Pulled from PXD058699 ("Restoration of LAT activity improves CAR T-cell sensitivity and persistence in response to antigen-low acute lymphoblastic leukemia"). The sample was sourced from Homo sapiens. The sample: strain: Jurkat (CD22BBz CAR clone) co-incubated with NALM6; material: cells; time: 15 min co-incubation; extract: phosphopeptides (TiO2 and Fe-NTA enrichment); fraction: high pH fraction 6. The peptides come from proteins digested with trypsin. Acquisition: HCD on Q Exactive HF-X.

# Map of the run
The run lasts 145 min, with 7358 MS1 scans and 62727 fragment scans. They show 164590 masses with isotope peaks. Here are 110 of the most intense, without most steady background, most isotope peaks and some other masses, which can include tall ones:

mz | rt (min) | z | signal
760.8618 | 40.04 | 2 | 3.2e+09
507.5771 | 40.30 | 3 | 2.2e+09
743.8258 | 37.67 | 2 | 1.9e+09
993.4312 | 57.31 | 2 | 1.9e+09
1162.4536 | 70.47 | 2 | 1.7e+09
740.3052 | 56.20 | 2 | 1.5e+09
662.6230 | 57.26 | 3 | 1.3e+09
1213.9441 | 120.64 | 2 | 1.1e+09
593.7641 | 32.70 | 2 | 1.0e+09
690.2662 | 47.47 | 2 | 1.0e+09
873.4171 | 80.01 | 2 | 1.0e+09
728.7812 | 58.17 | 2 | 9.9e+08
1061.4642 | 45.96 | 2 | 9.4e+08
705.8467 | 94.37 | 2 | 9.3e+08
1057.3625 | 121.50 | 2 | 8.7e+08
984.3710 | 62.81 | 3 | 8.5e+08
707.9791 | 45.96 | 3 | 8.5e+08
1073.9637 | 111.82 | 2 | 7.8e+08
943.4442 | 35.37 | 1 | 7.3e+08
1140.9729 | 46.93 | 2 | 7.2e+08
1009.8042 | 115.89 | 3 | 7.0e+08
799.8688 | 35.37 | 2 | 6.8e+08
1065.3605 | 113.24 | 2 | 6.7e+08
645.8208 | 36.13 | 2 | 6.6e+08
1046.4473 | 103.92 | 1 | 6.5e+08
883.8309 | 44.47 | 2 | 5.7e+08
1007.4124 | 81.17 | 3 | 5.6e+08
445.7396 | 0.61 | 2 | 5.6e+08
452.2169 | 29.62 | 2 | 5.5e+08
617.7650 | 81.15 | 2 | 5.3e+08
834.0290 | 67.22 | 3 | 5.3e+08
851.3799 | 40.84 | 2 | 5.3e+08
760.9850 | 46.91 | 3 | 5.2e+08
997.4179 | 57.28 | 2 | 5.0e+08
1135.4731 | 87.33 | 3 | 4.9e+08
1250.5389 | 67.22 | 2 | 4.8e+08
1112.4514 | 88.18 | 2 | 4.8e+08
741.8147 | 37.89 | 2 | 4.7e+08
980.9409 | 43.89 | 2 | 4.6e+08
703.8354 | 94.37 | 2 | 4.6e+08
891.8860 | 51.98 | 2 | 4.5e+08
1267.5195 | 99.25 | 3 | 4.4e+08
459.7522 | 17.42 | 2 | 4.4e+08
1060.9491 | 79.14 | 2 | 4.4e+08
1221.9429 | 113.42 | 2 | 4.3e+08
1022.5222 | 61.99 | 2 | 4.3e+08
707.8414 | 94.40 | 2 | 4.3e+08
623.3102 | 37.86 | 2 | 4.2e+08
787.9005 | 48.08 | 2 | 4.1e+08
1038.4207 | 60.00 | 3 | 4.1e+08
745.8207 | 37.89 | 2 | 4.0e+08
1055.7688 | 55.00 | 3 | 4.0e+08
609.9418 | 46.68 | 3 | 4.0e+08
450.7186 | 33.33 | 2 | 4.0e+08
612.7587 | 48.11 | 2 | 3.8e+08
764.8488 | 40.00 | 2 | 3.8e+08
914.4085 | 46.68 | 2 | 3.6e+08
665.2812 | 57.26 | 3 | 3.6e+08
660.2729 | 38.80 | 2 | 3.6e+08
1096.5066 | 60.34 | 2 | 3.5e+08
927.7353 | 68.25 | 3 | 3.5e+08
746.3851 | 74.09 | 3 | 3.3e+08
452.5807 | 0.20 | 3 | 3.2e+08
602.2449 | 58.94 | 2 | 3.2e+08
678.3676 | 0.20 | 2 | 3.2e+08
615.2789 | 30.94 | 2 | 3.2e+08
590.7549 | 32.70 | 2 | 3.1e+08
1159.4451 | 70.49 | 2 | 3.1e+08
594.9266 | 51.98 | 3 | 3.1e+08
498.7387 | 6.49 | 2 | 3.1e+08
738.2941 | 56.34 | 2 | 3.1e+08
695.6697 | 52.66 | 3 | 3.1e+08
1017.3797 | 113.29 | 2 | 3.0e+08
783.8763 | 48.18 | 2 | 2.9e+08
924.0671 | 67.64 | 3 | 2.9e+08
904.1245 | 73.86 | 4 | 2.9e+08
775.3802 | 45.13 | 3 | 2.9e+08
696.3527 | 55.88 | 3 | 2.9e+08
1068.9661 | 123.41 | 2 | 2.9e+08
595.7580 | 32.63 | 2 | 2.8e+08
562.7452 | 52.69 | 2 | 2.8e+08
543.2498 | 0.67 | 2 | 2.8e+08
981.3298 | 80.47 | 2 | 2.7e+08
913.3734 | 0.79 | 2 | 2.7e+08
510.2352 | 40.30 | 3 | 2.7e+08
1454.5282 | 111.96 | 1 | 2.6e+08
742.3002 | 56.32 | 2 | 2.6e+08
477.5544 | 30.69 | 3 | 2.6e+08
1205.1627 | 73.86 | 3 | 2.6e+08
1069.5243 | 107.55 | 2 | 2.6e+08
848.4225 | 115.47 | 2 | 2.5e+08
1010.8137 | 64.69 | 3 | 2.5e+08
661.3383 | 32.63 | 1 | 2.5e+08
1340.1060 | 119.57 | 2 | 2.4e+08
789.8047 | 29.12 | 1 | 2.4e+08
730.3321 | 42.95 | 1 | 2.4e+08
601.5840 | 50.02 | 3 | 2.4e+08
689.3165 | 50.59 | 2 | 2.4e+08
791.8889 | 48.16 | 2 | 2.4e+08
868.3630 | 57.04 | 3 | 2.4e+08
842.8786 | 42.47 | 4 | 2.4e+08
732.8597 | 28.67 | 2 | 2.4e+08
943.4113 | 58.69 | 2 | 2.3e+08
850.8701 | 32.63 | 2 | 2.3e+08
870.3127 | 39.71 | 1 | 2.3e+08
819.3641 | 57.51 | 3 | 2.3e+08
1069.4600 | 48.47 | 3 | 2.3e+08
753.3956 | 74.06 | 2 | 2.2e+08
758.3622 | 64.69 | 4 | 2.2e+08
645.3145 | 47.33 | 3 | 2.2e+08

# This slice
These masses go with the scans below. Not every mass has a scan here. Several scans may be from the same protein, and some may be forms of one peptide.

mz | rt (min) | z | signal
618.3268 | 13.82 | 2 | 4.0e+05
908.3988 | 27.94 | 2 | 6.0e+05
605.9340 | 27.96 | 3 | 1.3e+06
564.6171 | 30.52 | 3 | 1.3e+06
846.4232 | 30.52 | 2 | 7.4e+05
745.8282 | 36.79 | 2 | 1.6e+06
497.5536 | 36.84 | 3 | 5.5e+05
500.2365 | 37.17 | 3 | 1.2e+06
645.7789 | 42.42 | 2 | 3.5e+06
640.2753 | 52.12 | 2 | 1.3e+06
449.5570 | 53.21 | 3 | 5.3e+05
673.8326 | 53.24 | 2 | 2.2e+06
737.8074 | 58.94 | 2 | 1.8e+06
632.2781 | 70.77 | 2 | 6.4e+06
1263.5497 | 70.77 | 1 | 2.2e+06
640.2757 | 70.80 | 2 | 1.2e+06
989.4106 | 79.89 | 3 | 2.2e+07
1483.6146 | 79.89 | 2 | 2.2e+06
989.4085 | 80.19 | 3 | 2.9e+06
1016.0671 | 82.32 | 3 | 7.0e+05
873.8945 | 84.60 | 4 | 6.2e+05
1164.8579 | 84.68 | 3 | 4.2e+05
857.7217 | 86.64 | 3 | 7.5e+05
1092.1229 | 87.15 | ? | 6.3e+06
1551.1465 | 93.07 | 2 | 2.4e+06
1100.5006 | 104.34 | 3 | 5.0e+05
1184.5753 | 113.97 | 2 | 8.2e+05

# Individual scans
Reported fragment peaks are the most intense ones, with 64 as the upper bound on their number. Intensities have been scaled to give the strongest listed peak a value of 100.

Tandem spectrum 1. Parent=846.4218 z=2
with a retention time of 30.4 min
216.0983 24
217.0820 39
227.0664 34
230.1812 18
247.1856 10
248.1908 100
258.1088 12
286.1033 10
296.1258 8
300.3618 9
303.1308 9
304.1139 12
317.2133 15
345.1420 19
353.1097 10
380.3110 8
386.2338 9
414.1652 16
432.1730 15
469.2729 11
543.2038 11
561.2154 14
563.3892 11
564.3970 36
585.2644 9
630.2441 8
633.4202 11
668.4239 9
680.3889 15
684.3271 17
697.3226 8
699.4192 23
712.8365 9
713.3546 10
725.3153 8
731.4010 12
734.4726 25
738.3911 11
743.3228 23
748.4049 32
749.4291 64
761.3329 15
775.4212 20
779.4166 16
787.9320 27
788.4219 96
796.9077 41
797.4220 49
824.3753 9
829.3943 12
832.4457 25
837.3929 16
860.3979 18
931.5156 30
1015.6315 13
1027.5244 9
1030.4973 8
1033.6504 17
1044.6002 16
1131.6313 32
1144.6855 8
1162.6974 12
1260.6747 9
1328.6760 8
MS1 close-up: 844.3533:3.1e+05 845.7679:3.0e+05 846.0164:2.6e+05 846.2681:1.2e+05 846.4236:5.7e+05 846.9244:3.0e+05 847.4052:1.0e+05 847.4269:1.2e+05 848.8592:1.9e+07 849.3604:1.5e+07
What each peak is:
  248.19 y2
  380.31 y3
  564.40 y5
  731.40 y6
  832.45 y7
  931.52 y8
  1044.60 y9
  1131.63 y10
  1260.67 y11
  738.39 y13++
  217.08 b2
  304.11 b3
  432.17 b4
  561.22 b5
  761.33 b7
  860.40 b8
  230.18 y2-H2O
  633.42 y6-H3PO4
  734.47 y7-H3PO4
  1033.65 y10-H3PO4
  1162.70 y11-H3PO4
  286.10 b3-H2O
  414.17 b4-H2O
  543.20 b5-H2O
  630.24 b6-H2O
  743.32 b7-H2O
  797.42 precursor-H3PO4++
  216.10 internal SQ
  258.11 internal QE
  317.21 internal PSK[Label:2H(4)]
  345.14 internal ESQ
Peptide call: SESQESLVTS[Phospho]PSK[Label:2H(4)]PK[Label:2H(4)]
Estimated confidence: 98%
Protein: Putative Polycomb group protein ASXL2 (ASXL2, Q76L83)

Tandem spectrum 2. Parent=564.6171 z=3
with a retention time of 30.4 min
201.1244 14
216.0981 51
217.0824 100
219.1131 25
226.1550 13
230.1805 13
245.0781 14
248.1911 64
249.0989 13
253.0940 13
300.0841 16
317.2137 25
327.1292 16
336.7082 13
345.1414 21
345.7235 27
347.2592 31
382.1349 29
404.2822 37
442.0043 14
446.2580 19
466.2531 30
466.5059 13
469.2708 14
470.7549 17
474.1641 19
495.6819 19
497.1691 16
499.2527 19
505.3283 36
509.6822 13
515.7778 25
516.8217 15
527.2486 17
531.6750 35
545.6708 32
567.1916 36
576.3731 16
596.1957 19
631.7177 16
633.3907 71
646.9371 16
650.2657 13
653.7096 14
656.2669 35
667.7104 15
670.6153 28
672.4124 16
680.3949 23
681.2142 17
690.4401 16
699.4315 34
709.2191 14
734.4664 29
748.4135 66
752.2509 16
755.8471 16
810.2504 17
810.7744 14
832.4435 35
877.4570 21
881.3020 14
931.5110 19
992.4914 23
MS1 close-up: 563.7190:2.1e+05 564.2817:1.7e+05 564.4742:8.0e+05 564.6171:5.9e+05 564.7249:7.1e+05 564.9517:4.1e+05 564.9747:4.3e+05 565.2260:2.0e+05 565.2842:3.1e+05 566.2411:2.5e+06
What each peak is:
  248.19 y2
  832.44 y7
  931.51 y8
  217.08 b2
  230.18 y2-H2O
  317.21 y6-H3PO4++
  734.47 y7-H3PO4
Peptide call: SESQESLVTS[Phospho]PSK[Label:2H(4)]PK[Label:2H(4)]
Estimated confidence: 35%
Alternative assignments: SESQESLVTSPS[Phospho]K[Label:2H(4)]PK[Label:2H(4)] - 10%
The fragments leave the site open.
Protein: Putative Polycomb group protein ASXL2 (ASXL2, Q76L83), if the peptide is right

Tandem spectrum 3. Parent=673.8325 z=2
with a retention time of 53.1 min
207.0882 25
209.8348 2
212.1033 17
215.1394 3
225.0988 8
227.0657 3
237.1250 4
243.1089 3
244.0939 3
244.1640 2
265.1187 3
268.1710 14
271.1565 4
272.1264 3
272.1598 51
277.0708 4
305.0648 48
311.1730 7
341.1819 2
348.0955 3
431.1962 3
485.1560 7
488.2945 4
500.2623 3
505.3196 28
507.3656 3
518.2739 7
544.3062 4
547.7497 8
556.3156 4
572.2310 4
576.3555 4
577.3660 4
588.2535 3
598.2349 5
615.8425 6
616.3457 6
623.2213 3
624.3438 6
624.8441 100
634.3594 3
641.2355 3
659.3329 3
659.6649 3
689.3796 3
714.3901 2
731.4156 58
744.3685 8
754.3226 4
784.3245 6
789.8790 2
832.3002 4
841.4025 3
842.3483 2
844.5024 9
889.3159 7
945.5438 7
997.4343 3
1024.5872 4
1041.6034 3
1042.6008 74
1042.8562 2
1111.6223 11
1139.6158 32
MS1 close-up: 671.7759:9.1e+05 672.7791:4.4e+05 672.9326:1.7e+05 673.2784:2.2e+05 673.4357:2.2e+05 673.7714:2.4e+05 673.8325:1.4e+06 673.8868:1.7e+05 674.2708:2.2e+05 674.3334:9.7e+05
What each peak is:
  505.32 y5
  634.36 y6
  731.42 y7
  844.50 y8
  945.54 y9
  1042.60 y10
  305.06 b2
  842.35 b7
  488.29 y5-NH3
  616.35 y6-H2O
  714.39 y7-NH3
  1024.59 y10-H2O
  1111.62 y11-H3PO4
  556.32 y11-H3PO4++
  207.09 b2-H3PO4
  485.16 b4-H2O
  518.27 b5-H3PO4
  598.23 b5-H2O
  744.37 b7-H3PO4
  277.07 a2
  624.84 precursor-H3PO4++
  212.10 internal PGG
  215.14 internal TL
Peptide call: HS[Phospho]PTLPEPGGLR[Label:13C(6)]
Estimated confidence: 99%
Protein: RNA-binding protein MEX3D (MEX3D, Q86XN8)

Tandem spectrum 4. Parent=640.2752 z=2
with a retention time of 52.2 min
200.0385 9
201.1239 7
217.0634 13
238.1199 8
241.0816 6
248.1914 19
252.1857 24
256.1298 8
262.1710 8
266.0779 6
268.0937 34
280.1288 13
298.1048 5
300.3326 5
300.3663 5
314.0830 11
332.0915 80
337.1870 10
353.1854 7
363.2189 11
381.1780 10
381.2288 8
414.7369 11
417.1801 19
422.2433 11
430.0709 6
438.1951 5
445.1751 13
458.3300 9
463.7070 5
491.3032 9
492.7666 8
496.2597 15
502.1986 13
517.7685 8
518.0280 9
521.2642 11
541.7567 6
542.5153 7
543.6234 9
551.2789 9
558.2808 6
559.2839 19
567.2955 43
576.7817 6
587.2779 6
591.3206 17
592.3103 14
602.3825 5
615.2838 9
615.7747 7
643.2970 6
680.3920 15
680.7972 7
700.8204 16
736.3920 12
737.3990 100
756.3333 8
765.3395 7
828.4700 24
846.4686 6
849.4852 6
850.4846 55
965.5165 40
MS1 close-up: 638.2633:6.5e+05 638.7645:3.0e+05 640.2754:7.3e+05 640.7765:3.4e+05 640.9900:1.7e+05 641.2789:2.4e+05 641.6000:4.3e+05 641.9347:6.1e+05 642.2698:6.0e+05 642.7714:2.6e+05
What each peak is:
  252.19 y2
  381.23 y3
  496.26 y4
  567.30 y5
  737.40 y7
  850.48 y8
  965.52 y9
  430.07 b3
  363.22 y3-H2O
  217.06 b2-H3PO4
  332.09 b3-H3PO4
  445.18 b4-H3PO4
  502.20 b5-H3PO4
  615.28 b6-H3PO4
Peptide call: S[Phospho]M[Oxidation]DLGIADETK[Label:2H(4)]
Estimated confidence: 99%
Protein: Partitioning defective 3 homolog (PARD3, Q8TEW0)

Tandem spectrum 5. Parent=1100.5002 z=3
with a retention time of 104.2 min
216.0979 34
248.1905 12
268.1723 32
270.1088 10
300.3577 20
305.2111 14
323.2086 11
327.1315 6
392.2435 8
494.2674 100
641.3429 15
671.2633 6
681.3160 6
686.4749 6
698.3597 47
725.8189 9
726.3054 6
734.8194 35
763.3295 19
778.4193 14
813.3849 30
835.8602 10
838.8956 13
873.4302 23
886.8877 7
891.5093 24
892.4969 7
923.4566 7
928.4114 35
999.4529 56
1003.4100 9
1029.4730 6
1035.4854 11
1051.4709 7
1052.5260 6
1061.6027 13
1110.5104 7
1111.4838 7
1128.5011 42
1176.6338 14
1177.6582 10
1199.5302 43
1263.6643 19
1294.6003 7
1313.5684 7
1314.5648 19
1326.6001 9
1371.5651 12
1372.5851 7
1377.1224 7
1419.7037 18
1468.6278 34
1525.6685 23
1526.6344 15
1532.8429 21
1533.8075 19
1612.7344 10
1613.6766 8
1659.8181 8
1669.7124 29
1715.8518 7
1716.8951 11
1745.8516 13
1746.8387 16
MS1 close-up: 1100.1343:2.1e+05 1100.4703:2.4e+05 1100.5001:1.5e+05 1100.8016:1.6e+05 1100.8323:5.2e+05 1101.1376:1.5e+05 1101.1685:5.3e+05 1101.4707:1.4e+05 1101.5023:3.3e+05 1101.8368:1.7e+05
What each peak is:
  268.17 y2
  494.27 y4
  641.34 y5
  698.36 y6
  813.38 y7
  928.41 y8
  999.45 y9
  1128.50 y10
  1199.53 y11
  1314.56 y12
  1371.57 y13
  1468.63 y14
  734.82 y14++
  1525.67 y15
  763.33 y15++
  1669.71 y17
  216.10 b2
  778.42 b7
  891.51 b8
  1061.60 b10
  1176.63 b11
  1263.66 b12
  1111.48 y10-NH3
  725.82 y14-H2O++
  726.31 y14-NH3++
  1419.70 b14-H3PO4
  270.11 internal PGD
  327.13 internal GPGD
Peptide call: SQLQALHIGLDSS[Phospho]SIGSGPGDAEADDGFPESR[Label:13C(6)]
Estimated confidence: 50%
Alternative assignments: SQLQALHIGLDSSS[Phospho]IGSGPGDAEADDGFPESR[Label:13C(6)] - 40%; SQLQALHIGLDS[Phospho]SSIGSGPGDAEADDGFPESR[Label:13C(6)] - 10%
The fragments leave the site open.
Protein: Rho-associated protein kinase 2 (ROCK2, O75116)

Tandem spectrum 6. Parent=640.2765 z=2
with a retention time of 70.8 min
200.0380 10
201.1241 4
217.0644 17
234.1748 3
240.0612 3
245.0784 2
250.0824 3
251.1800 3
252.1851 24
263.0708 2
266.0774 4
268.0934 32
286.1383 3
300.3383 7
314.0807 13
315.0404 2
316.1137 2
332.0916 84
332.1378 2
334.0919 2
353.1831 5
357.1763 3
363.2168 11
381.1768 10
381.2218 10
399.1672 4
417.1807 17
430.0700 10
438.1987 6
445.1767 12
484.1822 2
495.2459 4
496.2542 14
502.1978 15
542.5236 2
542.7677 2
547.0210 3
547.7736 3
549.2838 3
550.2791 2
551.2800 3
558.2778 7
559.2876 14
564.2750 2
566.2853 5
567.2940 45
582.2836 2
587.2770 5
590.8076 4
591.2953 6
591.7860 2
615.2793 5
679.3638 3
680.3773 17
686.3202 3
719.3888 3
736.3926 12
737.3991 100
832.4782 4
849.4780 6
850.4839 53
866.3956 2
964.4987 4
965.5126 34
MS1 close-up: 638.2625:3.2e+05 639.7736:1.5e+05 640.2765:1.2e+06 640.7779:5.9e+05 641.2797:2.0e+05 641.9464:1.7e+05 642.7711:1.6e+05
Same precursor as scan 4, but 19 min later. Shared peaks include that scan's b3, y2, y3, y4, y5, y7, y8 and y9.
What each peak is:
  252.19 y2
  381.22 y3
  496.25 y4
  567.29 y5
  680.38 y6
  737.40 y7
  850.48 y8
  965.51 y9
  315.04 b2
  430.07 b3
  234.17 y2-H2O
  363.22 y3-H2O
  549.28 y5-H2O
  719.39 y7-H2O
  832.48 y8-H2O
  547.77 y10-H2O++
  217.06 b2-H3PO4
  332.09 b3-H3PO4
  445.18 b4-H3PO4
  502.20 b5-H3PO4
  615.28 b6-H3PO4
  686.32 b7-H3PO4
  591.30 precursor-H3PO4++
  245.08 internal DE
  263.07 internal M[Oxidation]D
  286.14 internal DLG
  316.11 internal ADE
  357.18 internal GIAD
Peptide call: S[Phospho]M[Oxidation]DLGIADETK[Label:2H(4)]
Estimated confidence: 99%
Protein: Partitioning defective 3 homolog (PARD3, Q8TEW0)

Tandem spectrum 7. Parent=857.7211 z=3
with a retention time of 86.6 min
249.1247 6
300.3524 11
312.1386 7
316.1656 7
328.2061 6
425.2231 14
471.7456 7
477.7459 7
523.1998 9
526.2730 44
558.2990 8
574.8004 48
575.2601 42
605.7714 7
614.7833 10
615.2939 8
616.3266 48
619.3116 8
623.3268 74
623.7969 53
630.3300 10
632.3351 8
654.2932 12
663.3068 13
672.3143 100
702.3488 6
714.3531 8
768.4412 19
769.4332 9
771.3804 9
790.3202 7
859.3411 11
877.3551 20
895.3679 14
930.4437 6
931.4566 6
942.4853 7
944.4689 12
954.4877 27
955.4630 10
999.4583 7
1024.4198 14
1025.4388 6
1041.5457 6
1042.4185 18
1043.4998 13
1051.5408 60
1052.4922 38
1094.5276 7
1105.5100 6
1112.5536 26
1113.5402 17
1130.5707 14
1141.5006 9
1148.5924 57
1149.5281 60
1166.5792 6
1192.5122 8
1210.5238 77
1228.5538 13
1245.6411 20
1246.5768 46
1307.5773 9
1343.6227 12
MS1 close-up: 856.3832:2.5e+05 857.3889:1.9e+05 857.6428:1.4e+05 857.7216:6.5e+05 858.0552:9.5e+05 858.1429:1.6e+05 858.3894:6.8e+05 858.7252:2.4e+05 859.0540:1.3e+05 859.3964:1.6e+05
What each peak is:
  616.33 y5
  1149.53 y10
  575.26 y10++
  1246.58 y11
  623.80 y11++
  1343.62 y12
  672.31 y12++
  895.37 b8
  1042.42 b9
  1141.50 b10
  1228.55 b11
  954.49 y9-H3PO4
  477.75 y9-H3PO4++
  1051.54 y10-H3PO4
  526.27 y10-H3PO4++
  1148.59 y11-H3PO4
  574.80 y11-H3PO4++
  614.78 y11-H2O++
  1245.64 y12-H3PO4
  663.31 y12-H2O++
  425.22 b4-H2O
  623.33 b6-H2O
  790.32 b7-H2O
  877.36 b8-H2O
  944.47 b9-H3PO4
  1024.42 b9-H2O
  1130.57 b11-H3PO4
  1210.52 b11-H2O
  1307.58 b12-H2O
Peptide call: IPMTPTS[Phospho]SFVSPPPPTAS[Phospho]PHSNR[Label:13C(6)]
Estimated confidence: 40%
Alternative assignments: IPMT[Phospho]PTSSFVSPPPPTAS[Phospho]PHSNR[Label:13C(6)] - 25%; IPMTPTSS[Phospho]FVSPPPPTAS[Phospho]PHSNR[Label:13C(6)] - 5%; IPMTPTS[Phospho]SFVSPPPPT[Phospho]ASPHSNR[Label:13C(6)] - 5%
The fragments leave the site open.
Protein: Interferon regulatory factor 2-binding protein 2 (IRF2BP2, Q7Z5L9), if the peptide is right

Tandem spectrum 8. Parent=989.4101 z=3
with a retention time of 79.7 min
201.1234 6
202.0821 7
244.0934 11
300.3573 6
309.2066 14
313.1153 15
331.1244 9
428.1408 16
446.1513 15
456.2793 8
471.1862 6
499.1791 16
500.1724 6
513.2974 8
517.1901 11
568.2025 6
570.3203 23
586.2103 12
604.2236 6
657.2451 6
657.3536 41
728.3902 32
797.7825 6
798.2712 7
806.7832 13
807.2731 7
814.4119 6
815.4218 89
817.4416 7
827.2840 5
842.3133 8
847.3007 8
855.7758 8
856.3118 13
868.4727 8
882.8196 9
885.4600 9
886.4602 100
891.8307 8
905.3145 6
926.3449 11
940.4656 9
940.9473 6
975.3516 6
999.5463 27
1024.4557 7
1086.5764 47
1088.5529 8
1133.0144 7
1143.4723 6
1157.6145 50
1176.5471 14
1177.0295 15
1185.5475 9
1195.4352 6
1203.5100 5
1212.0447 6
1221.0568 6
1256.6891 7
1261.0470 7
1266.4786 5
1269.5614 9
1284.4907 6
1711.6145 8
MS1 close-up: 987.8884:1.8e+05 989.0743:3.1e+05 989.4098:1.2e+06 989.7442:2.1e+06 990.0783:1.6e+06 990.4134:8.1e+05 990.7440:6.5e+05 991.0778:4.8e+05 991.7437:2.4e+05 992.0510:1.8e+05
What each peak is:
  309.21 y3
  456.28 y4
  513.30 y5
  570.32 y6
  657.35 y7
  728.39 y8
  815.42 y9
  886.46 y10
  999.55 y11
  1086.58 y12
  1157.61 y13
  1256.69 y14
  1261.05 y25++
  331.12 b3
  446.15 b4
  517.19 b5
  604.22 b6
  855.78 b15++
  905.31 b16++
  1133.01 y23-H3PO4++
  1212.04 y25-H3PO4++
  1269.56 y26-H3PO4++
  313.12 b3-H2O
  428.14 b4-H2O
  499.18 b5-H2O
  586.21 b6-H2O
  657.25 b7-H2O
  806.78 b15-H3PO4++
  201.12 internal SL
  202.08 internal SGG
  244.09 internal QD
Peptide call: DSQDASAEQS[Phospho]DHDDEVASLASASGGFGTK[Label:2H(4)]
Estimated confidence: 98%
Protein: Enhancer of mRNA-decapping protein 4 (EDC4, Q6P2E9)

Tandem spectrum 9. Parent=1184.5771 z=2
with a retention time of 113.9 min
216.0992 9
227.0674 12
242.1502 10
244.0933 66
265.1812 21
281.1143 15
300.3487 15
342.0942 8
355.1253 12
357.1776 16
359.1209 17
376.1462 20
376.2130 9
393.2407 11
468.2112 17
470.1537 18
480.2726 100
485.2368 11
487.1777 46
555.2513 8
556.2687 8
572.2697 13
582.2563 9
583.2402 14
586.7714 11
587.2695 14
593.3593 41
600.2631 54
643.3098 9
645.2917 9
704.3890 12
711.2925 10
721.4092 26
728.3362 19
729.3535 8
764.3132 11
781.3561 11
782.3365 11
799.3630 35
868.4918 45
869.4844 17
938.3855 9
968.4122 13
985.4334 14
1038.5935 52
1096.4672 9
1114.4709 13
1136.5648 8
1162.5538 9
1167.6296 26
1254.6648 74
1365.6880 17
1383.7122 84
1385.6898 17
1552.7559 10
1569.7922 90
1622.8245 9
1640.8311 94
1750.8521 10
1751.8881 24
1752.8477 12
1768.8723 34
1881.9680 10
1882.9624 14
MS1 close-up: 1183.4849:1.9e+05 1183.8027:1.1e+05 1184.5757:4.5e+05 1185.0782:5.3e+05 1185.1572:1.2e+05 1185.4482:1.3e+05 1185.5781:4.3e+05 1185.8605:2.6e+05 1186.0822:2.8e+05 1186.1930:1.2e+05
What each peak is:
  265.18 y2
  393.24 y3
  480.27 y4
  593.36 y5
  721.41 y6
  868.49 y7
  1038.59 y9
  1167.63 y10
  1254.66 y11
  1383.71 y12
  1569.79 y13
  1640.83 y14
  1768.87 y15
  1881.97 y16
  244.09 b2
  359.12 b3
  487.18 b4
  600.26 b5
  799.36 b7
  985.43 b8
  1114.47 b9
  376.21 y3-NH3
  704.39 y6-NH3
  1365.69 y12-H2O
  1552.76 y13-NH3
  1622.82 y14-H2O
  1750.85 y15-H2O
  1751.89 y15-NH3
  227.07 b2-NH3
  342.09 b3-NH3
  470.15 b4-NH3
  582.26 b5-H2O
  583.24 b5-NH3
  711.29 b6-NH3
  781.36 b7-H2O
  782.34 b7-NH3
  968.41 b8-NH3
  1096.47 b9-H2O
  216.10 a2
  572.27 a5
  242.15 internal QL
  357.18 internal DQL
  485.24 internal QDQL
  1882.96 y16 iso1
Peptide call: DQDQLQAWESEGLFQISQNK[Label:2H(4)]
Estimated confidence: 99%
Protein: UDP-N-acetylhexosamine pyrophosphorylase (UAP1, Q16222)

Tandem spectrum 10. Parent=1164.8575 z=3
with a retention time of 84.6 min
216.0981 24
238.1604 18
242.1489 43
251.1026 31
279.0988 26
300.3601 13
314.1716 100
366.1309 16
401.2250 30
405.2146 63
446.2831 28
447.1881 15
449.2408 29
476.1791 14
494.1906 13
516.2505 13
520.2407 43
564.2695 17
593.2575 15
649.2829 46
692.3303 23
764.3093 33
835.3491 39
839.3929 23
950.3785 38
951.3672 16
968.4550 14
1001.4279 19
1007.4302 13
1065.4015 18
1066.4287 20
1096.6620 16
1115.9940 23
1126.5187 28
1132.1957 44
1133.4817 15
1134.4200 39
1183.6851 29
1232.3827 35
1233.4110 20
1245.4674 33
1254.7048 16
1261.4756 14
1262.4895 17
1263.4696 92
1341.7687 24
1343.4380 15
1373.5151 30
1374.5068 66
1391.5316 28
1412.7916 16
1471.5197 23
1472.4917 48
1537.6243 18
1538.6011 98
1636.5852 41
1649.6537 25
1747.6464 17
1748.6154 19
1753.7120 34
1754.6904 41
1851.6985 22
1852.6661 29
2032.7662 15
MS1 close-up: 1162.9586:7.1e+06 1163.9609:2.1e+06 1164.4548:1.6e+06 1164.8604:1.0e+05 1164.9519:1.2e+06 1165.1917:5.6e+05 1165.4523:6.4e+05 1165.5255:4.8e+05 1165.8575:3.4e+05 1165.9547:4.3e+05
What each peak is:
  446.28 y4
  1096.66 y11
  1183.69 y12
  1412.79 y15
  1126.52 y33+++
  1134.42 b11
  1132.20 precursor-H3PO4+++
Peptide call: DSQDASAEQSDHDDEVAS[Phospho]LASASGGFGTK[Label:2H(4)]VPAPR[Label:13C(6)]
Estimated confidence: 20%
Alternative assignments: DSQDAS[Phospho]AEQSDHDDEVASLASASGGFGTK[Label:2H(4)]VPAPR[Label:13C(6)] - 20%; DS[Phospho]QDASAEQSDHDDEVASLASASGGFGTK[Label:2H(4)]VPAPR[Label:13C(6)] - 10%; DSQDASAEQS[Phospho]DHDDEVASLASASGGFGTK[Label:2H(4)]VPAPR[Label:13C(6)] - 10%
The fragments leave the site open.
Protein: Enhancer of mRNA-decapping protein 4 (EDC4, Q6P2E9), if the peptide is right

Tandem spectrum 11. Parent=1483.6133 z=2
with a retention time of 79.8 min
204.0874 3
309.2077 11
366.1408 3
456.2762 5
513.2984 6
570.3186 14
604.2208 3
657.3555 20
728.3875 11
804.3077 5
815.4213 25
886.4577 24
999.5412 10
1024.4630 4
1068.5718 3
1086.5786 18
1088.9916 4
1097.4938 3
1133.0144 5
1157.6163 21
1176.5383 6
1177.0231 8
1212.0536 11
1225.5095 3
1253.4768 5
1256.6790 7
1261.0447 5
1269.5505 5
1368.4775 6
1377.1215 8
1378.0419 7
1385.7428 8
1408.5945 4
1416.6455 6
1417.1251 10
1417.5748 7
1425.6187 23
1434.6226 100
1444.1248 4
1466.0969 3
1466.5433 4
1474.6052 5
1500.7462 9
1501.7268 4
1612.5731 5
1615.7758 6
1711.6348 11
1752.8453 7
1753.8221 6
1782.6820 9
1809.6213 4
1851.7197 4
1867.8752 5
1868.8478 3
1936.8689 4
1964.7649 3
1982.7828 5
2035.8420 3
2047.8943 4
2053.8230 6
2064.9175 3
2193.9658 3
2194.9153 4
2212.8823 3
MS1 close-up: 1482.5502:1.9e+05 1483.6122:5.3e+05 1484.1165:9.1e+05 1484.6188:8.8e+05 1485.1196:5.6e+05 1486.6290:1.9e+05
The same neutral mass as scan 8, in a different charge state and at about the same time. The peaks in common include scan 8's y8, y9, y10, y11, y12, y13, y14 and y25++.
What each peak is:
  309.21 y3
  456.28 y4
  513.30 y5
  570.32 y6
  657.36 y7
  728.39 y8
  815.42 y9
  886.46 y10
  999.54 y11
  1086.58 y12
  1157.62 y13
  1256.68 y14
  1385.74 y15
  1500.75 y16
  1615.78 y17
  1752.85 y18
  1867.88 y19
  1225.51 y24++
  1261.04 y25++
  604.22 b6
  804.31 b8
  1809.62 b16
  1068.57 y12-H2O
  1936.87 y20-H3PO4
  2064.92 y21-H3PO4
  2193.97 y22-H3PO4
  1097.49 y22-H3PO4++
  1133.01 y23-H3PO4++
  1176.54 y24-H3PO4++
  1212.05 y25-H3PO4++
  1269.55 y26-H3PO4++
  1377.12 y28-H3PO4++
  1417.57 y28-NH3++
  1253.48 b12-H3PO4
  1368.48 b13-H3PO4
  1612.57 b15-H3PO4
  1711.63 b16-H3PO4
  1782.68 b17-H3PO4
  1982.78 b19-H3PO4
  2053.82 b20-H3PO4
  1434.62 precursor-H3PO4++
  1474.61 precursor-H2O++
Peptide call: DSQDASAEQS[Phospho]DHDDEVASLASASGGFGTK[Label:2H(4)]
Estimated confidence: 99%
Protein: Enhancer of mRNA-decapping protein 4 (EDC4, Q6P2E9)

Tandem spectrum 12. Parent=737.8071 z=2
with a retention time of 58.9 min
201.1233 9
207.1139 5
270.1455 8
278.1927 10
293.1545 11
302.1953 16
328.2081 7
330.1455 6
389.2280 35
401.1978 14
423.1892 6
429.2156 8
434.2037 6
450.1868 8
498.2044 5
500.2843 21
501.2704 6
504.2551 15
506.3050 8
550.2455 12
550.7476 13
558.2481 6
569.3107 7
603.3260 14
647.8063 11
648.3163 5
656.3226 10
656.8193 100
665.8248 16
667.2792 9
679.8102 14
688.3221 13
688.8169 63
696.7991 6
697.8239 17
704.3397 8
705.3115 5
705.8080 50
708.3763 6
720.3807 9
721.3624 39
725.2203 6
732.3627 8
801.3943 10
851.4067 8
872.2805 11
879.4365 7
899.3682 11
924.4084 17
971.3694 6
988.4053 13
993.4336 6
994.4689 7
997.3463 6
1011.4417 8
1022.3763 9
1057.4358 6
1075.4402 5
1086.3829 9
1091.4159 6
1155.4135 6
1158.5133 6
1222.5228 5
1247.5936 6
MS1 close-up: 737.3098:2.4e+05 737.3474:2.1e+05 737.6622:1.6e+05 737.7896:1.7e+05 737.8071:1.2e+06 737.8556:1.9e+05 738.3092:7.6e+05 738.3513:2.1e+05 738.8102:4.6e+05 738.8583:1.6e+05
What each peak is: nothing assigned
Peptide call: unknown

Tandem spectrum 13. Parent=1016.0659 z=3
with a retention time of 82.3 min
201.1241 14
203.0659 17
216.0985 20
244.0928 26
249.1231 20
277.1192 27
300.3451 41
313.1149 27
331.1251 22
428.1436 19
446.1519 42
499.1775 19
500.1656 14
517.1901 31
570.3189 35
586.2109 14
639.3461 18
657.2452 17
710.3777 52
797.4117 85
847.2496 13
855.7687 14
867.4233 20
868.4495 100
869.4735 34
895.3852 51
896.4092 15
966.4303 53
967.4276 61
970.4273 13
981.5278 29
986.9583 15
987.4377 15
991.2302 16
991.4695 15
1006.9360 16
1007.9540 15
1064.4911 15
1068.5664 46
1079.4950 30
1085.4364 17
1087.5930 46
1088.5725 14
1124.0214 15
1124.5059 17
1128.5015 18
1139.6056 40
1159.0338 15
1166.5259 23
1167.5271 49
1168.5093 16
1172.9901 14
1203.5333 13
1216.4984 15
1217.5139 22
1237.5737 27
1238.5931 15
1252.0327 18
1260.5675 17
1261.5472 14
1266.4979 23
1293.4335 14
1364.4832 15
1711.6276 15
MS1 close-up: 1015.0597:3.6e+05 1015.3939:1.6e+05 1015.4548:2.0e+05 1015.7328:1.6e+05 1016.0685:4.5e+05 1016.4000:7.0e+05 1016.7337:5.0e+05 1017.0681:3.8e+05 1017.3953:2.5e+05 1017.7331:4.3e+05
Compared with scan 11, the neutral mass is about 79.96 Da heavier. Recurring here: that scan's y6. Shifted by that mass: scan 11's y9 to 895.39, y10 to 966.43, y11 to 1079.50, y12 to 1166.53, y13 to 1237.57.
What each peak is:
  570.32 y6
  895.39 y9
  966.43 y10
  1079.50 y11
  1166.53 y12
  1237.57 y13
  203.07 b2
  331.13 b3
  446.15 b4
  517.19 b5
  855.77 b15++
  639.35 y7-H3PO4
  710.38 y8-H3PO4
  797.41 y9-H3PO4
  868.45 y10-H3PO4
  981.53 y11-H3PO4
  1068.57 y12-H3PO4
  1139.61 y13-H3PO4
  1172.99 y23-H3PO4++
  1216.50 y24-H3PO4++
  1252.03 y25-H3PO4++
  313.11 b3-H2O
  428.14 b4-H2O
  499.18 b5-H2O
  500.17 b5-NH3
  586.21 b6-H2O
  657.25 b7-H2O
  847.25 b15-NH3++
  1711.63 b16-H3PO4
  201.12 internal SL
  216.10 internal SQ
  244.09 internal QD
  967.43 y10 iso1
Peptide call: DSQDASAEQS[Phospho]DHDDEVASLASAS[Phospho]GGFGTK[Label:2H(4)]
Estimated confidence: 95%
Protein: Enhancer of mRNA-decapping protein 4 (EDC4, Q6P2E9)

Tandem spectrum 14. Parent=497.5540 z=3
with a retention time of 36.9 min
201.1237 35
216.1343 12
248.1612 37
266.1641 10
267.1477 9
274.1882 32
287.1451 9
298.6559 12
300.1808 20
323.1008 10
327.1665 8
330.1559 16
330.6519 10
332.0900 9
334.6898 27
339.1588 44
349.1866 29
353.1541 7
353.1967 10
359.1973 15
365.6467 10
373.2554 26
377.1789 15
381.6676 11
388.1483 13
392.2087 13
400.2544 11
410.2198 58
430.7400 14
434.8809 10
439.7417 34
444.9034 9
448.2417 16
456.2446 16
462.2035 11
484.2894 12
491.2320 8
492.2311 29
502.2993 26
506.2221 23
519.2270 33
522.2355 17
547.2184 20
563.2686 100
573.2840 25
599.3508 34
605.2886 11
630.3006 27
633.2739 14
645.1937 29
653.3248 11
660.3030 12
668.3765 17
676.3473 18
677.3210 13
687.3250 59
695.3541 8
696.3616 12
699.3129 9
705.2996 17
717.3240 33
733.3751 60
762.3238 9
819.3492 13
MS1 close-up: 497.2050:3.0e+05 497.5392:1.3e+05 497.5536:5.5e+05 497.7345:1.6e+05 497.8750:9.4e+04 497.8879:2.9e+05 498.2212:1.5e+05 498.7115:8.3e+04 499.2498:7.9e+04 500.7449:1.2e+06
What each peak is:
  248.16 y2
  492.23 y4
  563.27 y5
  676.35 y6
  733.38 y7
  216.13 b2
  645.19 b5
  323.10 b5++
  359.20 y3-H2O
  653.32 y12-H3PO4++
  547.22 b5-H3PO4
  660.30 b6-H3PO4
  330.65 b6-H3PO4++
  717.32 b7-H3PO4
Peptide call: SKS[Phospho]M[Oxidation]DLGIADETK
Estimated confidence: 90%
Alternative assignments: S[Phospho]KSM[Oxidation]DLGIADETK - 10%
The fragments leave the site open.
Protein: Partitioning defective 3 homolog (PARD3, Q8TEW0)

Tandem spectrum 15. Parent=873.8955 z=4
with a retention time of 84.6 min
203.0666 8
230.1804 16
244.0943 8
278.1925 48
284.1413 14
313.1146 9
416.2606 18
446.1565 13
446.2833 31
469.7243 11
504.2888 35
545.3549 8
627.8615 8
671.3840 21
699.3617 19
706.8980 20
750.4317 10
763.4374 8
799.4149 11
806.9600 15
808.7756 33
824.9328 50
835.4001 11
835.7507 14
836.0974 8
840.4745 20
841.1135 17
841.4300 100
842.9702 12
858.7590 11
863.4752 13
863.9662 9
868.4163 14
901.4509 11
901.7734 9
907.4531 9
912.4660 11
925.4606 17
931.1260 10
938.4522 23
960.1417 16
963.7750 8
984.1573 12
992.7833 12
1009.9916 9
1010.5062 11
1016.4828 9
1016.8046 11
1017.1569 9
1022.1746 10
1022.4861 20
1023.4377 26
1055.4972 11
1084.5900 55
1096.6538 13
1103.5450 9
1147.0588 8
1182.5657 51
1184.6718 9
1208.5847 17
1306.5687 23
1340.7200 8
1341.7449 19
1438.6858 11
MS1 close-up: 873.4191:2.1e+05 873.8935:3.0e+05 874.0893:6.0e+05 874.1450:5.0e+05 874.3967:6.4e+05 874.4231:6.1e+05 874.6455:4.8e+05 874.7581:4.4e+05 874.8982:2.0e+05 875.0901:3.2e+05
Relative to scan 13, this peptide measures about 446.38 Da heavier. Shared peaks include that scan's b2 and b4. Moved by the same mass: that scan's y9 to 1341.74 (y14 here).
What each peak is:
  278.19 y2
  446.28 y4
  545.35 y5
  1096.65 y11
  627.86 y13++
  1341.74 y14
  671.38 y14++
  706.90 y15++
  763.44 y16++
  806.96 y17++
  992.78 y29+++
  1016.48 y30+++
  203.07 b2
  446.16 b4
  313.11 b3-H2O
Peptide call: DSQDAS[Phospho]AEQSDHDDEVASLASASGGFGTK[Label:2H(4)]VPAPR[Label:13C(6)]
Estimated confidence: 50%
Alternative assignments: DSQDASAEQS[Phospho]DHDDEVASLASASGGFGTK[Label:2H(4)]VPAPR[Label:13C(6)] - 35%
The fragments leave the site open.
Protein: Enhancer of mRNA-decapping protein 4 (EDC4, Q6P2E9)

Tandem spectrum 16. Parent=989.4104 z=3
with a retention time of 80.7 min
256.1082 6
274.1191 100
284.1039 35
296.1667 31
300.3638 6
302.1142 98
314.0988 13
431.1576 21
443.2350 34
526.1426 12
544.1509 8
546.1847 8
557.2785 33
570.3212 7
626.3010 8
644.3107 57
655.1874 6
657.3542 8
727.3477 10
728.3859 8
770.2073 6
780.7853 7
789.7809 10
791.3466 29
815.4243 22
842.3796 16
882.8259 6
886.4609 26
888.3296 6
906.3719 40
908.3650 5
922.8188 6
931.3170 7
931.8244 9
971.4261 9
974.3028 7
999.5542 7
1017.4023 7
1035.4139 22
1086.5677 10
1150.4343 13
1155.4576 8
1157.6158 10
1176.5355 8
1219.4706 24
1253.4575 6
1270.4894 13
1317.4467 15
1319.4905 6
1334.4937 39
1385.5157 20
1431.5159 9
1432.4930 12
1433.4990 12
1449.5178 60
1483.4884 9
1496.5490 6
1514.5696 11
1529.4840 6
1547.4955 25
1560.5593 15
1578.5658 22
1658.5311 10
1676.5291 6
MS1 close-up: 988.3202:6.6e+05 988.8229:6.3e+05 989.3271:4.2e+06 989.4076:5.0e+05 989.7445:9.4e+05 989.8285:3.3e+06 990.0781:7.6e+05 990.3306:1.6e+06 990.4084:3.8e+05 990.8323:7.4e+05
The same precursor as scan 8. A modification may sit on another residue here, which would move the fragments between the two sites. Shared peaks include that scan's y6, y7, y8, y9, y10, y11 and y13.
What each peak is:
  570.32 y6
  657.35 y7
  728.39 y8
  815.42 y9
  886.46 y10
  999.55 y11
  1157.62 y13
  1176.54 y24-H3PO4++
  314.10 b3-NH3
  931.82 b17-H2O++
Peptide call: DSQDAS[Phospho]AEQSDHDDEVASLASASGGFGTK[Label:2H(4)]
Estimated confidence: 65%
Alternative assignments: DSQDASAEQS[Phospho]DHDDEVASLASASGGFGTK[Label:2H(4)] - 20%
The fragments leave the site open.
Protein: Enhancer of mRNA-decapping protein 4 (EDC4, Q6P2E9)

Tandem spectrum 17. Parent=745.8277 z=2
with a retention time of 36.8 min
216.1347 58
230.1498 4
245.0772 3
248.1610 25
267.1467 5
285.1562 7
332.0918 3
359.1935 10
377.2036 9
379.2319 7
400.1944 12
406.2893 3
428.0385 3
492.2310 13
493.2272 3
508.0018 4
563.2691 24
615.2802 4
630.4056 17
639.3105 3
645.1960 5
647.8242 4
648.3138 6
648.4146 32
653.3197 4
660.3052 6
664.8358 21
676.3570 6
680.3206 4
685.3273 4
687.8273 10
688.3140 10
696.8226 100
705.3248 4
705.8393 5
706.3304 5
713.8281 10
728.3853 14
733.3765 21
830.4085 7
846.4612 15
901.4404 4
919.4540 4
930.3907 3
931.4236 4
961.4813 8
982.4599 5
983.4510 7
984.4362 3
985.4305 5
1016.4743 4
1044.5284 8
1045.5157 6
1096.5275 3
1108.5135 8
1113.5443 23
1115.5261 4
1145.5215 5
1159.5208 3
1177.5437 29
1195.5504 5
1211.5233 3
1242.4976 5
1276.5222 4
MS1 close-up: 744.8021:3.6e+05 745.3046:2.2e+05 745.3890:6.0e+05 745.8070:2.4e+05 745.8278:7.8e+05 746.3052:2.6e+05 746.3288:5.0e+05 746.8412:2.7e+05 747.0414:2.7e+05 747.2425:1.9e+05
The same neutral mass as scan 14, at another charge and at about the same time. The peaks in common include scan 14's b2, b5, y2, y4, y5, y6 and y7.
What each peak is:
  248.16 y2
  377.20 y3
  492.23 y4
  563.27 y5
  676.36 y6
  733.38 y7
  846.46 y8
  961.48 y9
  1108.51 y10
  216.13 b2
  645.20 b5
  230.15 y2-H2O
  359.19 y3-H2O
  1044.53 y10-CH4SO
  1177.54 y11-H3PO4
  1211.52 y11-CH4SO
  653.32 y12-H3PO4++
  285.16 b3-H3PO4
  660.31 b6-H3PO4
  830.41 b8-H3PO4
  901.44 b9-H3PO4
  1016.47 b10-H3PO4
  1145.52 b11-H3PO4
  713.83 precursor-CH4SO++
  245.08 internal DE
Peptide call: SKS[Phospho]M[Oxidation]DLGIADETK
Estimated confidence: 85%
Alternative assignments: S[Phospho]KSM[Oxidation]DLGIADETK - 15%
The fragments leave the site open.
Protein: Partitioning defective 3 homolog (PARD3, Q8TEW0)

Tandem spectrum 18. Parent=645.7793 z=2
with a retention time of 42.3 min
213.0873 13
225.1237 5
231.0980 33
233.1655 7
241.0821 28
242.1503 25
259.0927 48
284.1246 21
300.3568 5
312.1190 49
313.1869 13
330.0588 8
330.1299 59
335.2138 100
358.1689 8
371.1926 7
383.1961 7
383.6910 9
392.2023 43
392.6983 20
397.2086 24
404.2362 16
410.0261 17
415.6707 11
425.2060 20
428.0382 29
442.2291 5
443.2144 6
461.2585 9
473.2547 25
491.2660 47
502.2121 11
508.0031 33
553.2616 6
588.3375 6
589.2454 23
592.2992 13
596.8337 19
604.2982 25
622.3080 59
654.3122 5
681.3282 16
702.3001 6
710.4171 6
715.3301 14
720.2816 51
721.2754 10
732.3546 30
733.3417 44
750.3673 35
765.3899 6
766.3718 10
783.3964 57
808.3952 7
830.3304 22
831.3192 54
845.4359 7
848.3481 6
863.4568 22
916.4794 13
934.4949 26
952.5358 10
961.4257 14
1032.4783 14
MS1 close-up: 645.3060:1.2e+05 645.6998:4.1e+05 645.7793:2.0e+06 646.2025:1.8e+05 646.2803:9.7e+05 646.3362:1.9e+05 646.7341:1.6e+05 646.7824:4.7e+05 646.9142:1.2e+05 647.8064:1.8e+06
What each peak is:
  335.21 y3
  502.21 y4
  589.25 y5
  720.28 y6
  848.35 y7
  961.43 y8
  259.09 b2
  330.13 b3
  443.21 b4
  404.24 y4-H3PO4
  491.27 y5-H3PO4
  622.31 y6-H3PO4
  750.37 y7-H3PO4
  830.33 y7-H2O
  831.32 y7-NH3
  415.67 y7-H2O++
  863.46 y8-H3PO4
  934.49 y9-H3PO4
  241.08 b2-H2O
  312.12 b3-H2O
  425.21 b4-H2O
  553.26 b5-H2O
  231.10 a2
  242.15 internal LQ
  313.19 internal ALQ
  442.23 internal EALQ
Peptide call: EEALQMSS[Phospho]PGR[Label:13C(6)]
Estimated confidence: 99%
Protein: Putative Polycomb group protein ASXL2 (ASXL2, Q76L83)

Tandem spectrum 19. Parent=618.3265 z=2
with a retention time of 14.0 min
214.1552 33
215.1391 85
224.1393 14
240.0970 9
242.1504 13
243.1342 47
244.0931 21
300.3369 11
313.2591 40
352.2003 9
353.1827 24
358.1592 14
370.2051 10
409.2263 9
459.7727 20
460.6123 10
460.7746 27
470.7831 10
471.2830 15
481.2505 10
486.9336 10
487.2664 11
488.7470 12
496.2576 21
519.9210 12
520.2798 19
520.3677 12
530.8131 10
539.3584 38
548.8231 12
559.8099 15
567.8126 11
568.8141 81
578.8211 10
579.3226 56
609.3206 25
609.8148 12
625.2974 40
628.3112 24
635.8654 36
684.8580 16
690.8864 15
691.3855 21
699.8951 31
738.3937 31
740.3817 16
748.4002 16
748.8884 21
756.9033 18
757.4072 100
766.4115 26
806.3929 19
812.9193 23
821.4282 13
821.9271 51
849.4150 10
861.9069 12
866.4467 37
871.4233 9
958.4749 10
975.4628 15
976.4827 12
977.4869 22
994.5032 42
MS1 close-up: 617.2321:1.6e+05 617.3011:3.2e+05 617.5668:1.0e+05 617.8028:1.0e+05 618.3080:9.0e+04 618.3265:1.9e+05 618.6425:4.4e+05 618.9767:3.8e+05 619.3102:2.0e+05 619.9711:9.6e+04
What each peak is:
  409.23 y3
  496.26 y4
  625.30 y5
  738.39 y6
  866.45 y7
  994.50 y8
  242.15 b2
  370.21 b3
  740.38 b6
  849.42 y7-NH3
  976.48 y8-H2O
  977.49 y8-NH3
  488.75 y8-H2O++
  224.14 b2-H2O
  352.20 b3-H2O
  353.18 b3-NH3
  214.16 a2
  609.32 precursor-H2O++
  609.81 precursor-NH3++
Peptide call: QIQQLESNNR[Label:13C(6)]
Estimated confidence: 99%
Protein: Rho-associated protein kinase 2 (ROCK2, O75116)

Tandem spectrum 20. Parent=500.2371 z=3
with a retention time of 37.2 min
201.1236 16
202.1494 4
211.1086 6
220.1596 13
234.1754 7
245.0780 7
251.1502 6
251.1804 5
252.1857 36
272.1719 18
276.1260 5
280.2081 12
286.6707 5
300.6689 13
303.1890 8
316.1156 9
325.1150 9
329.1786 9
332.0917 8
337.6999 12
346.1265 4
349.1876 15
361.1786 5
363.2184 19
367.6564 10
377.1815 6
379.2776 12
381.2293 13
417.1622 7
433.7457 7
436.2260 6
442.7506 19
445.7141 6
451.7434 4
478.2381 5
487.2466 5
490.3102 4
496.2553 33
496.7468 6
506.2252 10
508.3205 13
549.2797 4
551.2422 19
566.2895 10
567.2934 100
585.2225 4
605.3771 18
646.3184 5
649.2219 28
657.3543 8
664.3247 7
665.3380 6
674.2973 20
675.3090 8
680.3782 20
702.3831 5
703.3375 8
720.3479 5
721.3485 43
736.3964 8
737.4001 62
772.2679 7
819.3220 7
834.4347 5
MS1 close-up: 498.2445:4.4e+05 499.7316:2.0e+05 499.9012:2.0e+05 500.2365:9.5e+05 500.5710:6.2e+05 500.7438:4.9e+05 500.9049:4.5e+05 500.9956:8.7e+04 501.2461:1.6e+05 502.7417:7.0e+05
Relative to scan 6, this peptide measures about 219.15 Da heavier. Recurring here: that scan's y2, y3, y4, y5, y6 and y7. Shifted by that mass: scan 6's b3 to 649.22 (b5 here).
What each peak is:
  252.19 y2
  381.23 y3
  496.26 y4
  567.29 y5
  680.38 y6
  737.40 y7
  220.16 b2
  649.22 b5
  325.12 b5++
  819.32 b7
  234.18 y2-H2O
  363.22 y3-H2O
  549.28 y5-H2O
  657.35 y12-H3PO4++
  202.15 b2-H2O
  551.24 b5-H3PO4
  585.22 b5-CH4SO
  276.13 b5-H3PO4++
  664.32 b6-H3PO4
  721.35 b7-H3PO4
  361.18 b7-H3PO4++
  834.43 b8-H3PO4
  245.08 internal DE
  316.12 internal ADE
  346.13 internal DET
  417.16 internal ADET
Peptide call: SK[Label:2H(4)]S[Phospho]M[Oxidation]DLGIADETK[Label:2H(4)]
Estimated confidence: 70%
Alternative assignments: S[Phospho]K[Label:2H(4)]SM[Oxidation]DLGIADETK[Label:2H(4)] - 30%
The fragments leave the site open.
Protein: Partitioning defective 3 homolog (PARD3, Q8TEW0)

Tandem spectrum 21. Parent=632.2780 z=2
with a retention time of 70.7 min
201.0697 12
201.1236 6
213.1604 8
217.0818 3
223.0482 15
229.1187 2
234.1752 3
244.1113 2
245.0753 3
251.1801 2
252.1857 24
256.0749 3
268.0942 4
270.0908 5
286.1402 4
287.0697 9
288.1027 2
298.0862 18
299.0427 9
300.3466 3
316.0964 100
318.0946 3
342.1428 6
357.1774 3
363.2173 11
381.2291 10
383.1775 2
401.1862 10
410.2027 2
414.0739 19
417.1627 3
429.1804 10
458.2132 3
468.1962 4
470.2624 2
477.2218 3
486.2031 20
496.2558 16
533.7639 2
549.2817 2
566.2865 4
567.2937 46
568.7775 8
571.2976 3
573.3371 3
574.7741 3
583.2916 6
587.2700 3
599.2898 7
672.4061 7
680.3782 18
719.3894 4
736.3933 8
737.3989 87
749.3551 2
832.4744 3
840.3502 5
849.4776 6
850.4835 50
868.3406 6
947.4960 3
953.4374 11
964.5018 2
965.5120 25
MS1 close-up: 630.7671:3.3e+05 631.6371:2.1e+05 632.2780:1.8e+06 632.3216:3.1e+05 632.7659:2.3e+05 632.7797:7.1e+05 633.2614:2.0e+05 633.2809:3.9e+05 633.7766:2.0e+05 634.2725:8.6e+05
Against scan 4, the neutral mass is about 15.99 Da lighter. Recurring here: scan 4's y2, y3, y4, y5, y7, y8 and y9. Moved by the same mass: scan 4's b3 to 414.07.
What each peak is:
  252.19 y2
  381.23 y3
  496.26 y4
  567.29 y5
  680.38 y6
  737.40 y7
  850.48 y8
  965.51 y9
  414.07 b3
  234.18 y2-H2O
  363.22 y3-H2O
  549.28 y5-H2O
  719.39 y7-H2O
  832.47 y8-H2O
  947.50 y9-H2O
  201.07 b2-H3PO4
  316.10 b3-H3PO4
  429.18 b4-H3PO4
  486.20 b5-H3PO4
  599.29 b6-H3PO4
  583.29 precursor-H3PO4++
  201.12 internal DL-CO
  217.08 internal DE-CO
  229.12 internal DL
  245.08 internal DE
  286.14 internal DLG
  357.18 internal GIAD
  417.16 internal ADET
Peptide call: S[Phospho]MDLGIADETK[Label:2H(4)]
Estimated confidence: 99%
Protein: Partitioning defective 3 homolog (PARD3, Q8TEW0)

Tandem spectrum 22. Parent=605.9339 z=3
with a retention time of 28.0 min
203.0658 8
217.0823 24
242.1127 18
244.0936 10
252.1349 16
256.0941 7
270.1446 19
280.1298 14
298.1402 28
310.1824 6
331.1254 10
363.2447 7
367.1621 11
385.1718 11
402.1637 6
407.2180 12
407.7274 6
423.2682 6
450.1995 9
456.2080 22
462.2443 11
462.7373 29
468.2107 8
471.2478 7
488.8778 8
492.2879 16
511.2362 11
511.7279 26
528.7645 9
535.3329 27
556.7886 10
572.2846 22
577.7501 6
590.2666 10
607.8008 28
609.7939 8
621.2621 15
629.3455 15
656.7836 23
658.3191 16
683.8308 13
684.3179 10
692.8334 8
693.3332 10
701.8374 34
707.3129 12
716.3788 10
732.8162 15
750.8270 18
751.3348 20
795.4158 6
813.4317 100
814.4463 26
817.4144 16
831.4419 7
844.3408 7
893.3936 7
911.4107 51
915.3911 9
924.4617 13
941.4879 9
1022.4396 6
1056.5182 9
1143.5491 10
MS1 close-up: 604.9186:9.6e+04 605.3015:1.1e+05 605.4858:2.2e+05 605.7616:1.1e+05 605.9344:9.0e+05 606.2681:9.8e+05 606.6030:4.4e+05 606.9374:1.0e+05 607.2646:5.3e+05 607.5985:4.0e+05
What each peak is:
  310.18 y2
  423.27 y3
  590.27 y4
  911.41 y7
  456.21 y7++
  577.75 y9++
  621.26 y10++
  656.78 y11++
  707.31 y12++
  750.83 y13++
  217.08 b2
  492.29 y4-H3PO4
  629.35 y5-H3PO4
  716.38 y6-H3PO4
  813.43 y7-H3PO4
  893.39 y7-H2O
  407.22 y7-H3PO4++
  941.49 y8-H3PO4
  1022.44 y8-NH3
  471.25 y8-H3PO4++
  511.24 y8-H2O++
  511.73 y8-NH3++
  1056.52 y9-H3PO4
  528.76 y9-H3PO4++
  1143.55 y10-H3PO4
  572.28 y10-H3PO4++
  607.80 y11-H3PO4++
  658.32 y12-H3PO4++
  701.84 y13-H3PO4++
  298.14 b3-H2O
  385.17 b4-H2O
  203.07 internal SD
  244.09 internal DQ
  331.13 internal SDQ
  402.16 internal ASDQ
  751.33 y13++ iso1
Peptide call: ESVSTASDQPSHS[Phospho]LER[Label:13C(6)]
Estimated confidence: 99%
Protein: Partitioning defective 3 homolog (PARD3, Q8TEW0)

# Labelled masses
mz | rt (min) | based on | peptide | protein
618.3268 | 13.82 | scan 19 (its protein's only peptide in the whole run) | QIQQLESNNR[Label:13C(6)] | ROCK2 (rests on one peptide)
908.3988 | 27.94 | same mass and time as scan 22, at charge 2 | ESVSTASDQPSHS[Phospho]LER[Label:13C(6)] | PARD3
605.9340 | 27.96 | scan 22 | ESVSTASDQPSHS[Phospho]LER[Label:13C(6)] | PARD3
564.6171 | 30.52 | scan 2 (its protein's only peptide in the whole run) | SESQESLVTS[Phospho]PSK[Label:2H(4)]PK[Label:2H(4)] (only a guess) | ASXL2, if the peptide is right (rests on one peptide)
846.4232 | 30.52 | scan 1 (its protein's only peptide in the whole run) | SESQESLVTS[Phospho]PSK[Label:2H(4)]PK[Label:2H(4)] | ASXL2 (rests on one peptide)
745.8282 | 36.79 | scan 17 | SKS[Phospho]M[Oxidation]DLGIADETK (site uncertain) | PARD3
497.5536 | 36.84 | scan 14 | SKS[Phospho]M[Oxidation]DLGIADETK (site uncertain) | PARD3
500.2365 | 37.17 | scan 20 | SK[Label:2H(4)]S[Phospho]M[Oxidation]DLGIADETK[Label:2H(4)] (site uncertain) | PARD3
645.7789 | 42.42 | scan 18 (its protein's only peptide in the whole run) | EEALQMSS[Phospho]PGR[Label:13C(6)] | ASXL2 (rests on one peptide)
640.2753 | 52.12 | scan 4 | S[Phospho]M[Oxidation]DLGIADETK[Label:2H(4)] | PARD3
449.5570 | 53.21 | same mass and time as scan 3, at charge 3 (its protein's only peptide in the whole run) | HS[Phospho]PTLPEPGGLR[Label:13C(6)] | MEX3D (rests on one peptide)
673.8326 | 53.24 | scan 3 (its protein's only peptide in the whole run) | HS[Phospho]PTLPEPGGLR[Label:13C(6)] | MEX3D (rests on one peptide)
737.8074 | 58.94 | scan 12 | unassigned | -
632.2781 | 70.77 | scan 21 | S[Phospho]MDLGIADETK[Label:2H(4)] | PARD3
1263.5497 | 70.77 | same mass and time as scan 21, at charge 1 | S[Phospho]MDLGIADETK[Label:2H(4)] | PARD3
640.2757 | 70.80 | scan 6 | S[Phospho]M[Oxidation]DLGIADETK[Label:2H(4)] | PARD3
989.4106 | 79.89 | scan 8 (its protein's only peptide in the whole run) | DSQDASAEQS[Phospho]DHDDEVASLASASGGFGTK[Label:2H(4)] | EDC4 (rests on one peptide)
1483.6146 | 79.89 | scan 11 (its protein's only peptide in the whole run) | DSQDASAEQS[Phospho]DHDDEVASLASASGGFGTK[Label:2H(4)] | EDC4 (rests on one peptide)
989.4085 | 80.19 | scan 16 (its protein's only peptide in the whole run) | DSQDAS[Phospho]AEQSDHDDEVASLASASGGFGTK[Label:2H(4)] (site uncertain) | EDC4 (rests on one peptide)
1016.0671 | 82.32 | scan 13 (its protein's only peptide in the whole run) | DSQDASAEQS[Phospho]DHDDEVASLASAS[Phospho]GGFGTK[Label:2H(4)] | EDC4 (rests on one peptide)
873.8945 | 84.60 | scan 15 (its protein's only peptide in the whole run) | DSQDAS[Phospho]AEQSDHDDEVASLASASGGFGTK[Label:2H(4)]VPAPR[Label:13C(6)] (site uncertain) | EDC4 (rests on one peptide)
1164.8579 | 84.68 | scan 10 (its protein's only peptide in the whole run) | DSQDASAEQSDHDDEVAS[Phospho]LASASGGFGTK[Label:2H(4)]VPAPR[Label:13C(6)] (only a guess) | EDC4, if the peptide is right (rests on one peptide)
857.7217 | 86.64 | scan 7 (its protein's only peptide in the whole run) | IPMTPTS[Phospho]SFVSPPPPTAS[Phospho]PHSNR[Label:13C(6)] (only a guess) | IRF2BP2, if the peptide is right (rests on one peptide)
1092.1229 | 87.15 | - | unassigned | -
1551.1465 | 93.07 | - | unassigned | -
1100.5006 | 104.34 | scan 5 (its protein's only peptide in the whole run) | SQLQALHIGLDSS[Phospho]SIGSGPGDAEADDGFPESR[Label:13C(6)] (site uncertain) | ROCK2 (rests on one peptide)
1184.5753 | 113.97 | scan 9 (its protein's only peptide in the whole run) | DQDQLQAWESEGLFQISQNK[Label:2H(4)] | UAP1 (rests on one peptide)

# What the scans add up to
- Scans 1 and 18: 2 peptides of Putative Polycomb group protein ASXL2 (ASXL2, Q76L83). These scans cover residues 433-443 and 515-529 of its 1435 residues. Scan 2 may belong here too.
- Scans 4, 6, 14, 17, 20, 21 and 22: 3 peptides of Partitioning defective 3 homolog (PARD3, Q8TEW0). These scans cover residues 850-862 and 961-976 of its 1356 residues.
- Scans 5 and 19: 2 peptides of Rho-associated protein kinase 2 (ROCK2, O75116). These scans cover residues 591-600 and 1121-1152 of its 1388 residues.
- Scans 8, 11, 13, 15 and 16: 2 peptides of Enhancer of mRNA-decapping protein 4 (EDC4, Q6P2E9). These scans cover residues 870-903 of its 1401 residues. Scan 10 may belong here too.